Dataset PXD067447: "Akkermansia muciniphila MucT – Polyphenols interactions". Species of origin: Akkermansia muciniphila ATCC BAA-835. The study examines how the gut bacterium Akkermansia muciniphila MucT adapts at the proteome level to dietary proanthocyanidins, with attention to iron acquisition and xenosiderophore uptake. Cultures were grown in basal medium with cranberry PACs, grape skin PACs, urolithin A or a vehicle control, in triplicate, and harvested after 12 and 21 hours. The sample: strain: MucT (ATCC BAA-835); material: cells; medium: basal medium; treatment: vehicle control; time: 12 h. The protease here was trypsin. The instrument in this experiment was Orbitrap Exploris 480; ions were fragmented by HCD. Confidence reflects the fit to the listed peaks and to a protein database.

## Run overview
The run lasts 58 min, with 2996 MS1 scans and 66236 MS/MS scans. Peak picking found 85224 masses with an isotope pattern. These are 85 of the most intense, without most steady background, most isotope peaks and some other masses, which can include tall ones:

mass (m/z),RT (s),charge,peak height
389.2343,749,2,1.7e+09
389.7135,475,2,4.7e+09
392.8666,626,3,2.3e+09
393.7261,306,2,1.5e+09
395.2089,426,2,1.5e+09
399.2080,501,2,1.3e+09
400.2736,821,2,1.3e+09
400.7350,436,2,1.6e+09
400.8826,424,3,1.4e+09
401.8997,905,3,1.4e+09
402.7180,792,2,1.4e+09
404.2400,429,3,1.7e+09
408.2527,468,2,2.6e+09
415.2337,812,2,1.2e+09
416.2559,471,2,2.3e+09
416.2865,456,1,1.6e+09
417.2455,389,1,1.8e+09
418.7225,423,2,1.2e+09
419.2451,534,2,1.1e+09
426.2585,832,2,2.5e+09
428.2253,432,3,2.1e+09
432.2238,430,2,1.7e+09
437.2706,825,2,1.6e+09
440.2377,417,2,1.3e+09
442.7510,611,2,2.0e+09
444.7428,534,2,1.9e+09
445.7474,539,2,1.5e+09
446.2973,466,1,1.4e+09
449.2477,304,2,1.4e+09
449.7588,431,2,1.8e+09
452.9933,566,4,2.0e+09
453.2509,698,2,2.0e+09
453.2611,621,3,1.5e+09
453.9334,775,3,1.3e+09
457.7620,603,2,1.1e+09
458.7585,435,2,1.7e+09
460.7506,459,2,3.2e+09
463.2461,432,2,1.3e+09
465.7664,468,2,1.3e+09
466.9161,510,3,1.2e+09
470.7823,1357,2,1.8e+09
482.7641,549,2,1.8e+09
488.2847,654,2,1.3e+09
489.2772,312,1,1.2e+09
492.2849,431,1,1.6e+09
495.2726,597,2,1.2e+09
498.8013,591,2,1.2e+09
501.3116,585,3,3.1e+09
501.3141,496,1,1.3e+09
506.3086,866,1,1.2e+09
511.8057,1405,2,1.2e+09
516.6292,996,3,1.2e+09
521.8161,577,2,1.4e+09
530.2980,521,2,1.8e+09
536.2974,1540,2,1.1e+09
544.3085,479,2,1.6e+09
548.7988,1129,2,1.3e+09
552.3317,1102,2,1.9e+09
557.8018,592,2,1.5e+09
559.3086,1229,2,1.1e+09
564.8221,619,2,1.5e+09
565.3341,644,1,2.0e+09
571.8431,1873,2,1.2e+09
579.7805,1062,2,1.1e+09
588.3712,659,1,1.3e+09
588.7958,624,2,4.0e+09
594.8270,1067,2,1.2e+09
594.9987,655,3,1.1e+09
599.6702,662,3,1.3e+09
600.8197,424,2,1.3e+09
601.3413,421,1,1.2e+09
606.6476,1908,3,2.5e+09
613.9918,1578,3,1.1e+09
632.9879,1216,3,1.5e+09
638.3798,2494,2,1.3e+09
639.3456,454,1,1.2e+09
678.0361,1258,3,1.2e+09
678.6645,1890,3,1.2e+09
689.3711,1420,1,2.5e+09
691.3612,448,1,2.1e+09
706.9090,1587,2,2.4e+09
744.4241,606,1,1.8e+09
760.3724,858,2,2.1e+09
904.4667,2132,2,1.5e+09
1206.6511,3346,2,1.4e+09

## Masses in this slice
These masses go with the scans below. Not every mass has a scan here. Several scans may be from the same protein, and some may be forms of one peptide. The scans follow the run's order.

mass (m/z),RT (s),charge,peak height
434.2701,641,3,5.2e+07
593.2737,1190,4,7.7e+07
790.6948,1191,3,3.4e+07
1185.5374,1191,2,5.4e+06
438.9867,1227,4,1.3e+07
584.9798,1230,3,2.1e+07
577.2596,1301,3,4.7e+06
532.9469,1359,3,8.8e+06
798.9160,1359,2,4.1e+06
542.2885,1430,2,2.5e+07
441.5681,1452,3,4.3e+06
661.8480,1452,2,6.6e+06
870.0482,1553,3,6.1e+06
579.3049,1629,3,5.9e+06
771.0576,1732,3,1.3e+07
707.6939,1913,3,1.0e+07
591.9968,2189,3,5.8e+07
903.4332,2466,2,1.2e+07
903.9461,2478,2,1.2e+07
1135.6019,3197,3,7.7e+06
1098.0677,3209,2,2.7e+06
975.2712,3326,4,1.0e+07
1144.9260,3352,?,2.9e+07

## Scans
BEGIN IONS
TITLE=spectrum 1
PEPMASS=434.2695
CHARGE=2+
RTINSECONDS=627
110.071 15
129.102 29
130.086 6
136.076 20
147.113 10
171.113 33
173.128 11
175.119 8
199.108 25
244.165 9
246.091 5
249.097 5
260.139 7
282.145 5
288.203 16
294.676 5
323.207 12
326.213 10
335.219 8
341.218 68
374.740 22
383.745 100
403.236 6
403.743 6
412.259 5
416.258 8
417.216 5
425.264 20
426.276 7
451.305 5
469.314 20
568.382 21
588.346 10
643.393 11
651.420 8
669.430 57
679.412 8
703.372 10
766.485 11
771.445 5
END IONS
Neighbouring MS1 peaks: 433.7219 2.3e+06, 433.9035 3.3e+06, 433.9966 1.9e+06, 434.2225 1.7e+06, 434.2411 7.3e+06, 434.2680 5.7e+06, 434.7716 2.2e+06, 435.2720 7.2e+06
Peptide call: no reliable match

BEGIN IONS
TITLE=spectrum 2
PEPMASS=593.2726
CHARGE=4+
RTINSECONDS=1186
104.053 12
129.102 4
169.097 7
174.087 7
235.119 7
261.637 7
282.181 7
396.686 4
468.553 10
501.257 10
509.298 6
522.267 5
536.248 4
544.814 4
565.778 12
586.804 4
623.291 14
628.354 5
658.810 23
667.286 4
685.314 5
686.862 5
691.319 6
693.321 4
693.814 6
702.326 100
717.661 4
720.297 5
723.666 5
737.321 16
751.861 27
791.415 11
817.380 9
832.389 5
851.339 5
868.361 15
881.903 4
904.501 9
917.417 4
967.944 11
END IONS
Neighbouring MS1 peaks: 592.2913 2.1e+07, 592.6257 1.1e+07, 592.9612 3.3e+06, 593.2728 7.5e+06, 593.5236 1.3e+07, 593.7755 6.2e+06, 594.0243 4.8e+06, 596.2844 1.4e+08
Peptide call: NSPHTAEMVSADEWRHPYSR (0.99)
What each peak is: 522.267 y4, 261.637 y4(2+), 501.257 y7(2+), 565.778 y8(2+), 623.291 y9(2+), 658.810 y10(2+), 702.326 y11(2+), 468.553 y11(3+), 751.861 y12(2+), 817.380 y13(2+), 881.903 y14(2+), 917.417 y15(2+), 967.944 y16(2+), 691.319 y17(3+), 723.666 y18(3+), 737.321 b7, 868.361 b8, 693.321 y11-H2O(2+), 693.814 y11-NH3(2+), 720.297 b7-NH3, 851.339 b8-NH3, 174.087 a2, 235.119 int. PH, 536.248 int. PHTAE, 667.286 int. PHTAEM, 104.053 immonium M

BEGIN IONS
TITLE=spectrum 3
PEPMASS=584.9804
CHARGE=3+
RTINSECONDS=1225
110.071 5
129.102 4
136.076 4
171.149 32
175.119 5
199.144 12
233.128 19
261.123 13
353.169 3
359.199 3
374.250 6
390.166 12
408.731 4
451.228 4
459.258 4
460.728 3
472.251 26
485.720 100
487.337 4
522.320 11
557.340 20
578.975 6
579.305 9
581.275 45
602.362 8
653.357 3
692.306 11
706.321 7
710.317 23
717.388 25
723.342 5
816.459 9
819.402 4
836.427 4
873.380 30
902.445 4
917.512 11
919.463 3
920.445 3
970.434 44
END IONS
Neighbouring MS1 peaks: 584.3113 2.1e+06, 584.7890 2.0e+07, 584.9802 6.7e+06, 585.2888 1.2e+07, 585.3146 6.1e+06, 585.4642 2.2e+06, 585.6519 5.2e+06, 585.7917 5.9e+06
Peptide call: QLTHDAGLTVDDIAKR (0.99)
What each peak is: 175.119 y1, 374.250 y3, 487.337 y4, 602.362 y5, 717.388 y6, 359.199 y6(2+), 816.459 y7, 408.731 y7(2+), 917.512 y8, 459.258 y8(2+), 723.342 b7, 836.427 b8, 706.321 b7-NH3, 353.169 b7-H2O(2+), 819.402 b8-NH3, 919.463 b9-H2O, 920.445 b9-NH3, 460.728 b9-NH3(2+), 578.975 precursor-H2O(3+), 579.305 precursor-NH3(3+), 110.071 immonium H

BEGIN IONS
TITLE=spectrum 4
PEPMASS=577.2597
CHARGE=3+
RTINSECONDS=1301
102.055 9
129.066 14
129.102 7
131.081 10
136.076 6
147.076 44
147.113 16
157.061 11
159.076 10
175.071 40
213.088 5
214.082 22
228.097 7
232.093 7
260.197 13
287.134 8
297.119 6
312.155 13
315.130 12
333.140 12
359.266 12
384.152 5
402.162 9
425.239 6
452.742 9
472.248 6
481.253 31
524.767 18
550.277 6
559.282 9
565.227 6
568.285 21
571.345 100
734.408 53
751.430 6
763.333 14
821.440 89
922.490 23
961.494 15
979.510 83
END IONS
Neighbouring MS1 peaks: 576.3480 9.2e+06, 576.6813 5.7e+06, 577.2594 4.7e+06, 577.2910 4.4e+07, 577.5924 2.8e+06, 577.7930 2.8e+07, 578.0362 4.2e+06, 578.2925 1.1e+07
Peptide call: NSPHTAEMVSADEWR (0.60)
What each peak is: 763.333 y6, 102.055 immonium E
Another precursor seems to contribute: SSGTSYPDVLK, charge 2, m/z 577.29; its peaks: 147.113 y1, 175.071 b2, 232.093 b3, 260.197 y2, 333.140 b4, 359.266 y3, 571.345 y5, 734.408 y6, 821.440 y7, 922.490 y8, 979.510 y9

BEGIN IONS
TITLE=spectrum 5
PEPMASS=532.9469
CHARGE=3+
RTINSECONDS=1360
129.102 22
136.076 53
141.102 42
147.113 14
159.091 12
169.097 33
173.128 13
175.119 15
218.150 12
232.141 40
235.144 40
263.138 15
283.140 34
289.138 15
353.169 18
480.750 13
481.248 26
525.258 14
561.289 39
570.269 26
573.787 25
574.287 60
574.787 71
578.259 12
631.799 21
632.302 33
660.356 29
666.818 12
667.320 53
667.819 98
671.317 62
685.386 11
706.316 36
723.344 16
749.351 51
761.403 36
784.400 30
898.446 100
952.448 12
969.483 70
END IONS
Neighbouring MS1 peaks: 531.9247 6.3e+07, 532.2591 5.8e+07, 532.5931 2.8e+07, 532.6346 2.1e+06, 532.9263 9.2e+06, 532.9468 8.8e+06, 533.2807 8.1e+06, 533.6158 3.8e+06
Compared with scan 3, this peptide measures about 156.10 Da lighter. The peaks in common include scan 3's b7. Moved by the same mass: scan 3's y3 to 218.150 (y2 here), y6 to 561.289 (y5 here), y7 to 660.356 (y6 here), y8 to 761.403 (y7 here).
Peptide call: QLTHDAGLTVDDIAK (0.90)
What each peak is: 147.113 y1, 218.150 y2, 561.289 y5, 660.356 y6, 761.403 y7, 723.344 b7, 129.102 y1-H2O, 578.259 b5-NH3, 289.138 b5-H2O(2+), 706.316 b7-NH3, 353.169 b7-H2O(2+)

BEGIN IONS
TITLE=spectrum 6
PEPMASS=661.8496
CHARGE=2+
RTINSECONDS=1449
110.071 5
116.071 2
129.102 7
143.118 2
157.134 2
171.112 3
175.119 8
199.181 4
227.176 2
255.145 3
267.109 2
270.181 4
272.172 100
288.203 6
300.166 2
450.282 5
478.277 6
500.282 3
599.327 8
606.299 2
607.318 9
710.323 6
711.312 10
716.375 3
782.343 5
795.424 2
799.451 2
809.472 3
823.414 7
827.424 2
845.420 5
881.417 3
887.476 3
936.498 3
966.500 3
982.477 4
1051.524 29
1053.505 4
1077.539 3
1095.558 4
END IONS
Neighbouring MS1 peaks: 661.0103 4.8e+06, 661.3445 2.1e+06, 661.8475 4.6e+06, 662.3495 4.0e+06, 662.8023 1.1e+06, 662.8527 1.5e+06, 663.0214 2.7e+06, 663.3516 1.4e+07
Peptide call: GLVAHECILDPR (0.99)
What each peak is: 175.119 y1, 272.172 y2, 500.282 y4, 716.375 y6, 845.420 y7, 982.477 y8, 1053.505 y9, 171.112 b2, 270.181 b3, 478.277 b5, 607.318 b6, 710.323 b7, 823.414 b8, 936.498 b9, 1051.524 b10, 255.145 y2-NH3, 143.118 a2, 450.282 a5, 199.181 int. IL-CO, 227.176 int. IL, 267.109 int. HE, 110.071 immonium H

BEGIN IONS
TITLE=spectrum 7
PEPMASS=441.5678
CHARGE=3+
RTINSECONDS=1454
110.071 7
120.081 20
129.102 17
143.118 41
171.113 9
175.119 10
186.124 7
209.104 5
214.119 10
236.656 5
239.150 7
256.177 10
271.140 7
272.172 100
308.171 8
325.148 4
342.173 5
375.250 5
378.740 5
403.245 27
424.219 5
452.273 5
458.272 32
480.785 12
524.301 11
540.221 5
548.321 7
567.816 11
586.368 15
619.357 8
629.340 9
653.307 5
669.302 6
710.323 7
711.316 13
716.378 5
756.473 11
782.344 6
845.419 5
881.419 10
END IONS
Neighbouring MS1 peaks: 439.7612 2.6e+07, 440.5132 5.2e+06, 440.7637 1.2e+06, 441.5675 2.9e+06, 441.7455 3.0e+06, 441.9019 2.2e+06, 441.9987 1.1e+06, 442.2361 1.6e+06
The same neutral mass as scan 6, at another charge and at about the same time. Shared peaks include scan 6's b2, b7, y1, y2, y6 and y7.
Peptide call: GLVAHECILDPR (0.99)
What each peak is: 175.119 y1, 272.172 y2, 716.378 y6, 845.419 y7, 171.113 b2, 710.323 b7, 143.118 a2, 308.171 int. VAH, 110.071 immonium H
Another precursor seems to contribute: VRFPESSGFGIKPVSR, charge 4, m/z 441.50; its peaks: 256.177 b2, 403.245 b3, 458.272 y4, 586.368 y5, 629.340 b5, 756.473 y7

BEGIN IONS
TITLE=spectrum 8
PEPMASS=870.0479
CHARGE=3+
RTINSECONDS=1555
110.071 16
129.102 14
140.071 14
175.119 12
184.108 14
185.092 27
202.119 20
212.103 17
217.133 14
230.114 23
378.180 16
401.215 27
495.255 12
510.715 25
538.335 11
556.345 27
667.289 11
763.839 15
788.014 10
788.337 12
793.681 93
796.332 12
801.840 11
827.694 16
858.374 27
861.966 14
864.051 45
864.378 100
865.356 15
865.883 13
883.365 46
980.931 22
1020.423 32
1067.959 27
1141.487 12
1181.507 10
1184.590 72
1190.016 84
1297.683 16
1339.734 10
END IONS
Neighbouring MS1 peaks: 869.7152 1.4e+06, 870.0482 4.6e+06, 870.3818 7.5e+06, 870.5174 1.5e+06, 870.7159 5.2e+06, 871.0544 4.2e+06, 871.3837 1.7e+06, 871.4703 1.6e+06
Peptide call: QTPFC[+71.0371]TEKAFNSYHSETEMMR (0.90)
What each peak is: 175.119 y1, 667.289 y5, 796.332 y6, 883.365 y7, 1020.423 y8, 510.715 y8(2+), 801.840 y13(2+), 865.883 y14(2+), 980.931 y16(2+), 1067.959 y17(2+), 1141.487 y18(2+), 1190.016 y19(2+), 793.681 y19(3+), 230.114 b2, 865.356 y7-H2O, 1181.507 y19-NH3(2+), 212.103 b2-H2O, 202.119 a2, 864.051 precursor-H2O(3+), 864.378 precursor-NH3(3+), 110.071 immonium H

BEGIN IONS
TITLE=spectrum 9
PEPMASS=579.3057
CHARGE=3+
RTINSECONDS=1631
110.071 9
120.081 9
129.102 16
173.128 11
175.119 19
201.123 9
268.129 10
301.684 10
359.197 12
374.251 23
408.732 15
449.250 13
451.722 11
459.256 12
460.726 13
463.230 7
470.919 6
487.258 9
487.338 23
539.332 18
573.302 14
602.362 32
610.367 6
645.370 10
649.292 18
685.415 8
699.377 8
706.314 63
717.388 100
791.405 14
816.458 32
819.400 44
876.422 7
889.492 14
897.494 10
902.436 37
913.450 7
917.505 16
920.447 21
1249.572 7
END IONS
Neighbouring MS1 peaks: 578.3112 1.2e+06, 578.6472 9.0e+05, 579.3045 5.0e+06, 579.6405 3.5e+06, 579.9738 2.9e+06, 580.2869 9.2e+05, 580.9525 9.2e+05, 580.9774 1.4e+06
Relative to scan 3, the neutral mass is about 17.02 Da lighter. Recurring here: that scan's y4, y5, y6, y6(2+), y7, y7(2+), y8 and y8(2+). Shifted by that mass: scan 3's b7 to 706.314, b8 to 819.400.
Peptide call: [-17.0265]-QLTHDAGLTVDDIAKR (0.99)
What each peak is: 175.119 y1, 374.251 y3, 487.338 y4, 602.362 y5, 301.684 y5(2+), 717.388 y6, 359.197 y6(2+), 816.458 y7, 408.732 y7(2+), 917.505 y8, 459.256 y8(2+), 470.919 y13(3+), 463.230 b4, 649.292 b6, 706.314 b7, 819.400 b8, 920.447 b9, 460.726 b9(2+), 1249.572 b12, 699.377 y6-H2O, 902.436 b9-H2O, 451.722 b9-H2O(2+), 791.405 a8, 573.302 precursor-H2O(3+), 173.128 int. TV-CO, 201.123 int. TV, 110.071 immonium H

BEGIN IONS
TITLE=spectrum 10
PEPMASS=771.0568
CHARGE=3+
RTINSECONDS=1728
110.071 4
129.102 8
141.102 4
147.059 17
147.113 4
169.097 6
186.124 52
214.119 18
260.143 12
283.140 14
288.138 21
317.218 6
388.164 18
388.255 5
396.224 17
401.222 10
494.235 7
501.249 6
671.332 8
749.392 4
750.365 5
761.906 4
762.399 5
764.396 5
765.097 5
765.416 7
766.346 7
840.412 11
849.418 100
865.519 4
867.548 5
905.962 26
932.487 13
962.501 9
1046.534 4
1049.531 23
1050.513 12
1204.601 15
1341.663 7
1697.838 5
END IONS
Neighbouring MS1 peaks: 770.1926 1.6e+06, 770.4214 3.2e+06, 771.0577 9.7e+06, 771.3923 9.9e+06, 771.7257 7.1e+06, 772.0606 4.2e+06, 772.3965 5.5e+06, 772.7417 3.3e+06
Peptide call: NVC[+71.0371]LIPTSAHGTNPASSAMAGLK (0.90)
What each peak is: 147.113 y1, 317.218 y3, 388.255 y4, 764.396 y8, 932.487 y10, 1046.534 y11, 1204.601 y13, 1341.663 y14, 671.332 y14(2+), 750.365 y16(2+), 1697.838 y18, 849.418 y18(2+), 905.962 y19(2+), 962.501 y20(2+), 1049.531 y21(2+), 214.119 b2, 388.164 b3, 501.249 b4, 129.102 y1-H2O, 840.412 y18-H2O(2+), 186.124 a2, 141.102 int. PA-CO, 169.097 int. PA, 260.143 int. C[+71.0371]L-CO, 283.140 int. NPA, 288.138 int. C[+71.0371]L, 401.222 int. C[+71.0371]LI, 494.235 int. PTSAH, 110.071 immonium H

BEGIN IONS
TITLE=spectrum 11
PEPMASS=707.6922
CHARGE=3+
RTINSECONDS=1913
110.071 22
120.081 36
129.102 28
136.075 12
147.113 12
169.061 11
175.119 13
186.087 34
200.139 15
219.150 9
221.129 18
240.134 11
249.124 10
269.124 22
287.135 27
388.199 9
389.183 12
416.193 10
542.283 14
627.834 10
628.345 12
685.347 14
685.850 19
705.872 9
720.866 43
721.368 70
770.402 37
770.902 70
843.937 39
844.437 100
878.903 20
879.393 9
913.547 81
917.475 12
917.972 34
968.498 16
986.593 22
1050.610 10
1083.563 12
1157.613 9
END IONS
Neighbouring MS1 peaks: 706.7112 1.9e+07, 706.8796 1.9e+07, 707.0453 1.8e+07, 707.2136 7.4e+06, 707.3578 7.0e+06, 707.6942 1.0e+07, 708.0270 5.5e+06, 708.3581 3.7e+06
Peptide call: ANTFFVADTCHPQTISVIR at M+1 (0.99)
What each peak is: 175.119 y1, 913.547 y8, 1050.610 y9, 627.834 y11(2+), 685.347 y12(2+), 720.866 y13(2+), 770.402 y14(2+), 843.937 y15(2+), 917.475 y16(2+), 186.087 b2, 287.135 b3, 169.061 b2-NH3, 269.124 b3-H2O, 416.193 b4-H2O, 221.129 int. TF-CO, 249.124 int. TF, 110.071 immonium H, 120.081 immonium F, 685.850 y12(2+) 13C, 721.368 y13(2+) 13C, 770.902 y14(2+) 13C, 844.437 y15(2+) 13C, 917.972 y16(2+) 13C

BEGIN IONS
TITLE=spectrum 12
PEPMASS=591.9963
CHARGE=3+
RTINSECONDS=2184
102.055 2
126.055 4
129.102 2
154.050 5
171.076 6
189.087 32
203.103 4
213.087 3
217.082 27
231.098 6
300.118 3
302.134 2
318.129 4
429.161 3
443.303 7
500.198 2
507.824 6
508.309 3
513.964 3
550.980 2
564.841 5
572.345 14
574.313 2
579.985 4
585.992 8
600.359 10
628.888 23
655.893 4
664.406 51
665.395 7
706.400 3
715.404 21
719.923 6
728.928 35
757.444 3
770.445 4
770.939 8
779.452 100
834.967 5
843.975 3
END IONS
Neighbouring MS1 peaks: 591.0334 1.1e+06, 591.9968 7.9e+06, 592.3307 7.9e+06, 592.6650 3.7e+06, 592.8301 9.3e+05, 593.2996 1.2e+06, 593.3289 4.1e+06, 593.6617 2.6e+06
Peptide call: SETEALEELRSILRK (0.99)
What each peak is: 443.303 y7(2+), 507.824 y8(2+), 572.345 y9(2+), 628.888 y10(2+), 664.406 y11(2+), 728.928 y12(2+), 779.452 y13(2+), 843.975 y14(2+), 217.082 b2, 318.129 b3, 129.102 y1-H2O, 655.893 y11-NH3(2+), 719.923 y12-H2O(2+), 770.445 y13-H2O(2+), 770.939 y13-NH3(2+), 834.967 y14-H2O(2+), 300.118 b3-H2O, 429.161 b4-H2O, 500.198 b5-H2O, 189.087 a2, 585.992 precursor-H2O(3+), 203.103 int. ET-CO, 213.087 int. ET-H2O, 231.098 int. ET, 302.134 int. TEA, 102.055 immonium E

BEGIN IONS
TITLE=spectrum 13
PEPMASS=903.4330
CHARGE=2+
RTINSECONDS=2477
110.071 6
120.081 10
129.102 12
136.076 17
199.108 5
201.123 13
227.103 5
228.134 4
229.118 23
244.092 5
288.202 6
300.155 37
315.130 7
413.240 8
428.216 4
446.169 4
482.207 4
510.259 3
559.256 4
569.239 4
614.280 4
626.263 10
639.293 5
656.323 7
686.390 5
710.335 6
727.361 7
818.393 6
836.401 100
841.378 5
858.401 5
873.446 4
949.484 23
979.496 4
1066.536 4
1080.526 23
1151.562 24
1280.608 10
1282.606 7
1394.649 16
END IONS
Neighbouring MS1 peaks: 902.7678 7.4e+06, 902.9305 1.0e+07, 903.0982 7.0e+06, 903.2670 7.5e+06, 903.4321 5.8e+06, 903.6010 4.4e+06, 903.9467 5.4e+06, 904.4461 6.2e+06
Peptide call: DLALN[-17.0265]EAM[+15.9949]IPLGSCTMK (0.65)
What each peak is: 482.207 y4, 569.239 y5, 626.263 y6, 836.401 y8, 949.484 y9, 229.118 b2, 300.155 b3, 413.240 b4, 510.259 b5, 639.293 b6, 710.335 b7, 129.102 y1-H2O, 818.393 y8-H2O, 201.123 a2, 559.256 int. PLGSCT

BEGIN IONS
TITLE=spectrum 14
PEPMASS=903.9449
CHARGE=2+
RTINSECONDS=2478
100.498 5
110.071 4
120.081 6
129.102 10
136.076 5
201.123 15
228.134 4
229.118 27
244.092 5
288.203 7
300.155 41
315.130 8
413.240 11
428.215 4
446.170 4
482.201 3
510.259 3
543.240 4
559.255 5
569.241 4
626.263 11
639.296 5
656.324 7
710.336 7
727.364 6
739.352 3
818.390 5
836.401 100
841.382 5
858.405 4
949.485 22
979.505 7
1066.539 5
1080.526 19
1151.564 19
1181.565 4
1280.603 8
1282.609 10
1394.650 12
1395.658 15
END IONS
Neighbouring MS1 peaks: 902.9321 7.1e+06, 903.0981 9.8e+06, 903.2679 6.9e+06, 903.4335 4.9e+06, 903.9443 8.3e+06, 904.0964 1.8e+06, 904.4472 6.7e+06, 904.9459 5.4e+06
Peptide call: DLALNEAMIPLGSCTMK (0.99)
What each peak is: 569.241 y5, 626.263 y6, 739.352 y7, 836.401 y8, 949.485 y9, 1080.526 y10, 1151.564 y11, 1280.603 y12, 1394.650 y13, 229.118 b2, 300.155 b3, 413.240 b4, 656.324 b6, 727.364 b7, 858.405 b8, 129.102 y1-H2O, 818.390 y8-H2O, 510.259 b5-NH3, 639.296 b6-NH3, 710.336 b7-NH3, 841.382 b8-NH3, 201.123 a2, 228.134 int. LN, 244.092 int. NE, 315.130 int. NEA, 428.215 int. ALNE, 446.170 int. NEAM, 559.255 int. PLGSCT, 1395.658 y13 13C

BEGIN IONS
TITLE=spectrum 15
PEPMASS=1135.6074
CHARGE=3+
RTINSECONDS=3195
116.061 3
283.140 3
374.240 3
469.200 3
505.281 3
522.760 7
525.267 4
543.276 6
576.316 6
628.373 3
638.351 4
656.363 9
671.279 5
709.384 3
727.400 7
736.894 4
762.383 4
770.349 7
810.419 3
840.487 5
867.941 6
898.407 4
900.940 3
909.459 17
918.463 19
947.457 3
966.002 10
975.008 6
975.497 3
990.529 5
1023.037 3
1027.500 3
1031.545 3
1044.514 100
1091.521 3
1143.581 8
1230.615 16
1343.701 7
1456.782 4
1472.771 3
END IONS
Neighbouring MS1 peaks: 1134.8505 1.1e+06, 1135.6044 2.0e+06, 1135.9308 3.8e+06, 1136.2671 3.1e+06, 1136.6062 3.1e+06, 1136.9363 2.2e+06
Peptide call: ALTEAGIAIENKNFFDTLLLSVPGQADAMVQK (0.90)
What each peak is: 374.240 y3, 505.281 y4, 576.316 y5, 762.383 y7, 947.457 y9, 1044.514 y10, 522.760 y10(2+), 1143.581 y11, 1230.615 y12, 1343.701 y13, 1456.782 y14, 543.276 b6, 656.363 b7, 727.400 b8, 840.487 b9, 1472.771 b14, 736.894 b14(2+), 810.419 b15(2+), 867.941 b16(2+), 918.463 b17(2+), 975.008 b18(2+), 1031.545 b19(2+), 1027.500 y10-NH3, 525.267 b6-H2O, 638.351 b7-H2O, 709.384 b8-H2O, 909.459 b17-H2O(2+), 966.002 b18-H2O(2+), 1023.037 b19-NH3(2+), 283.140 int. PGQ

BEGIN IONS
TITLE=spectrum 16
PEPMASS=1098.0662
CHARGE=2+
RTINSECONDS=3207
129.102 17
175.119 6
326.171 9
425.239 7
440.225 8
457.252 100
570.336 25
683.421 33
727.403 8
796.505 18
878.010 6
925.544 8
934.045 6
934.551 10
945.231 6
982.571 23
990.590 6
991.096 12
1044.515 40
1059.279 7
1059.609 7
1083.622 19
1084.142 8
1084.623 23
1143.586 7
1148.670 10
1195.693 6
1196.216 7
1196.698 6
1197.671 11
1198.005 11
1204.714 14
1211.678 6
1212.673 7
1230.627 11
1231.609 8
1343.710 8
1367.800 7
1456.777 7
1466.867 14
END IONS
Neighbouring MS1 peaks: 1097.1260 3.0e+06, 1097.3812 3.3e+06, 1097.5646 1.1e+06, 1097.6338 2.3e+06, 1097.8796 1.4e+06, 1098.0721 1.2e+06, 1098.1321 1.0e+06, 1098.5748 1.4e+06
Peptide call: NFFDTLLLSVPGQADAMVQK at M+1 (0.90)
What each peak is: 1044.515 y10, 1143.586 y11, 1230.627 y12, 1343.710 y13, 1456.777 y14, 129.102 y1-H2O

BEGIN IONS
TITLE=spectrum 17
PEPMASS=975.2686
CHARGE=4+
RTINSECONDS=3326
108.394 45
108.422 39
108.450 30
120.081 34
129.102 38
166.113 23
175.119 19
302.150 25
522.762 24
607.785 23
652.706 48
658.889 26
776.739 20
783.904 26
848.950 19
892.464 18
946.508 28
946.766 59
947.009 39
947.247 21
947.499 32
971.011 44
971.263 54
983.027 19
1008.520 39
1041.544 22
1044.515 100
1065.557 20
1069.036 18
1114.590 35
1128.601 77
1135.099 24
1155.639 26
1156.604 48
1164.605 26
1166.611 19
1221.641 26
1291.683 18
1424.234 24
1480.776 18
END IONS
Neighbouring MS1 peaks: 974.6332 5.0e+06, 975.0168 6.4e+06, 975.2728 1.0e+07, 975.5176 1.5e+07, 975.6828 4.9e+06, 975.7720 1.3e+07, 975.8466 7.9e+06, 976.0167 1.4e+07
Peptide call: SLYKALTEAGIAIEN[+0.9840]KNFFDTLLLSVPGQADAMVQK at M+1 (0.20); SLYKALTEAGIAIENKN[+0.9840]FFDTLLLSVPGQADAMVQK at M+1 (0.15)
What each peak is under the best match: 1044.515 y10, 522.762 y10(2+), 983.027 b18(2+), 1164.605 b21(2+), 776.739 b21(3+), 129.102 y1-H2O, 120.081 immonium F

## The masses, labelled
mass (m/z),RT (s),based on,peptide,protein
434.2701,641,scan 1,not assigned,-
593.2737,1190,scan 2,NSPHTAEMVSADEWRHPYSR,gcvP
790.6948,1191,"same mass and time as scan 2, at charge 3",NSPHTAEMVSADEWRHPYSR,gcvP
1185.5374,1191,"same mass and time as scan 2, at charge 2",NSPHTAEMVSADEWRHPYSR,gcvP
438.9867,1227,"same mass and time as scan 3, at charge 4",QLTHDAGLTVDDIAKR,gcvP
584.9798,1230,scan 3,QLTHDAGLTVDDIAKR,gcvP
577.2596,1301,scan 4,NSPHTAEMVSADEWR (uncertain),"gcvP, if the peptide is right"
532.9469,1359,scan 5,QLTHDAGLTVDDIAK,gcvP
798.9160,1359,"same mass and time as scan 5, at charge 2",QLTHDAGLTVDDIAK,gcvP
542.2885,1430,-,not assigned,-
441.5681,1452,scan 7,GLVAHECILDPR,gcvP
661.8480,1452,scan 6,GLVAHECILDPR,gcvP
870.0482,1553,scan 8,QTPFC[+71.0371]TEKAFNSYHSETEMMR,gcvP
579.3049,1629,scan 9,[-17.0265]-QLTHDAGLTVDDIAKR,gcvP
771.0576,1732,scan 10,NVC[+71.0371]LIPTSAHGTNPASSAMAGLK,gcvP
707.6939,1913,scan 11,ANTFFVADTCHPQTISVIR at M+1,gcvP
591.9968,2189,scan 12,SETEALEELRSILRK,gcvP
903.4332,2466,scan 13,DLALN[-17.0265]EAM[+15.9949]IPLGSCTMK (uncertain),"gcvP, if the peptide is right"
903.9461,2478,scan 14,DLALNEAMIPLGSCTMK,gcvP
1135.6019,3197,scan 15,ALTEAGIAIENKNFFDTLLLSVPGQADAMVQK,gcvP
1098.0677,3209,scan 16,NFFDTLLLSVPGQADAMVQK at M+1,gcvP
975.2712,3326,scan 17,SLYKALTEAGIAIEN[+0.9840]KNFFDTLLLSVPGQADAMVQK at M+1 (only a guess),"gcvP, if the peptide is right"
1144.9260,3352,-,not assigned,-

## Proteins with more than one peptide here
- Scans 2, 3, 5, 6, 7, 8, 9, 10, 11, 12, 14, 15 and 16: 11 peptides of Glycine dehydrogenase (decarboxylating) (gcvP, B2UNH4). These scans cover residues 56-70, 161-179, 368-399, 458-478, 487-503, 584-606, 792-819 and 882-901 of its 948 residues. Scans 4, 13 and 17 may belong here too.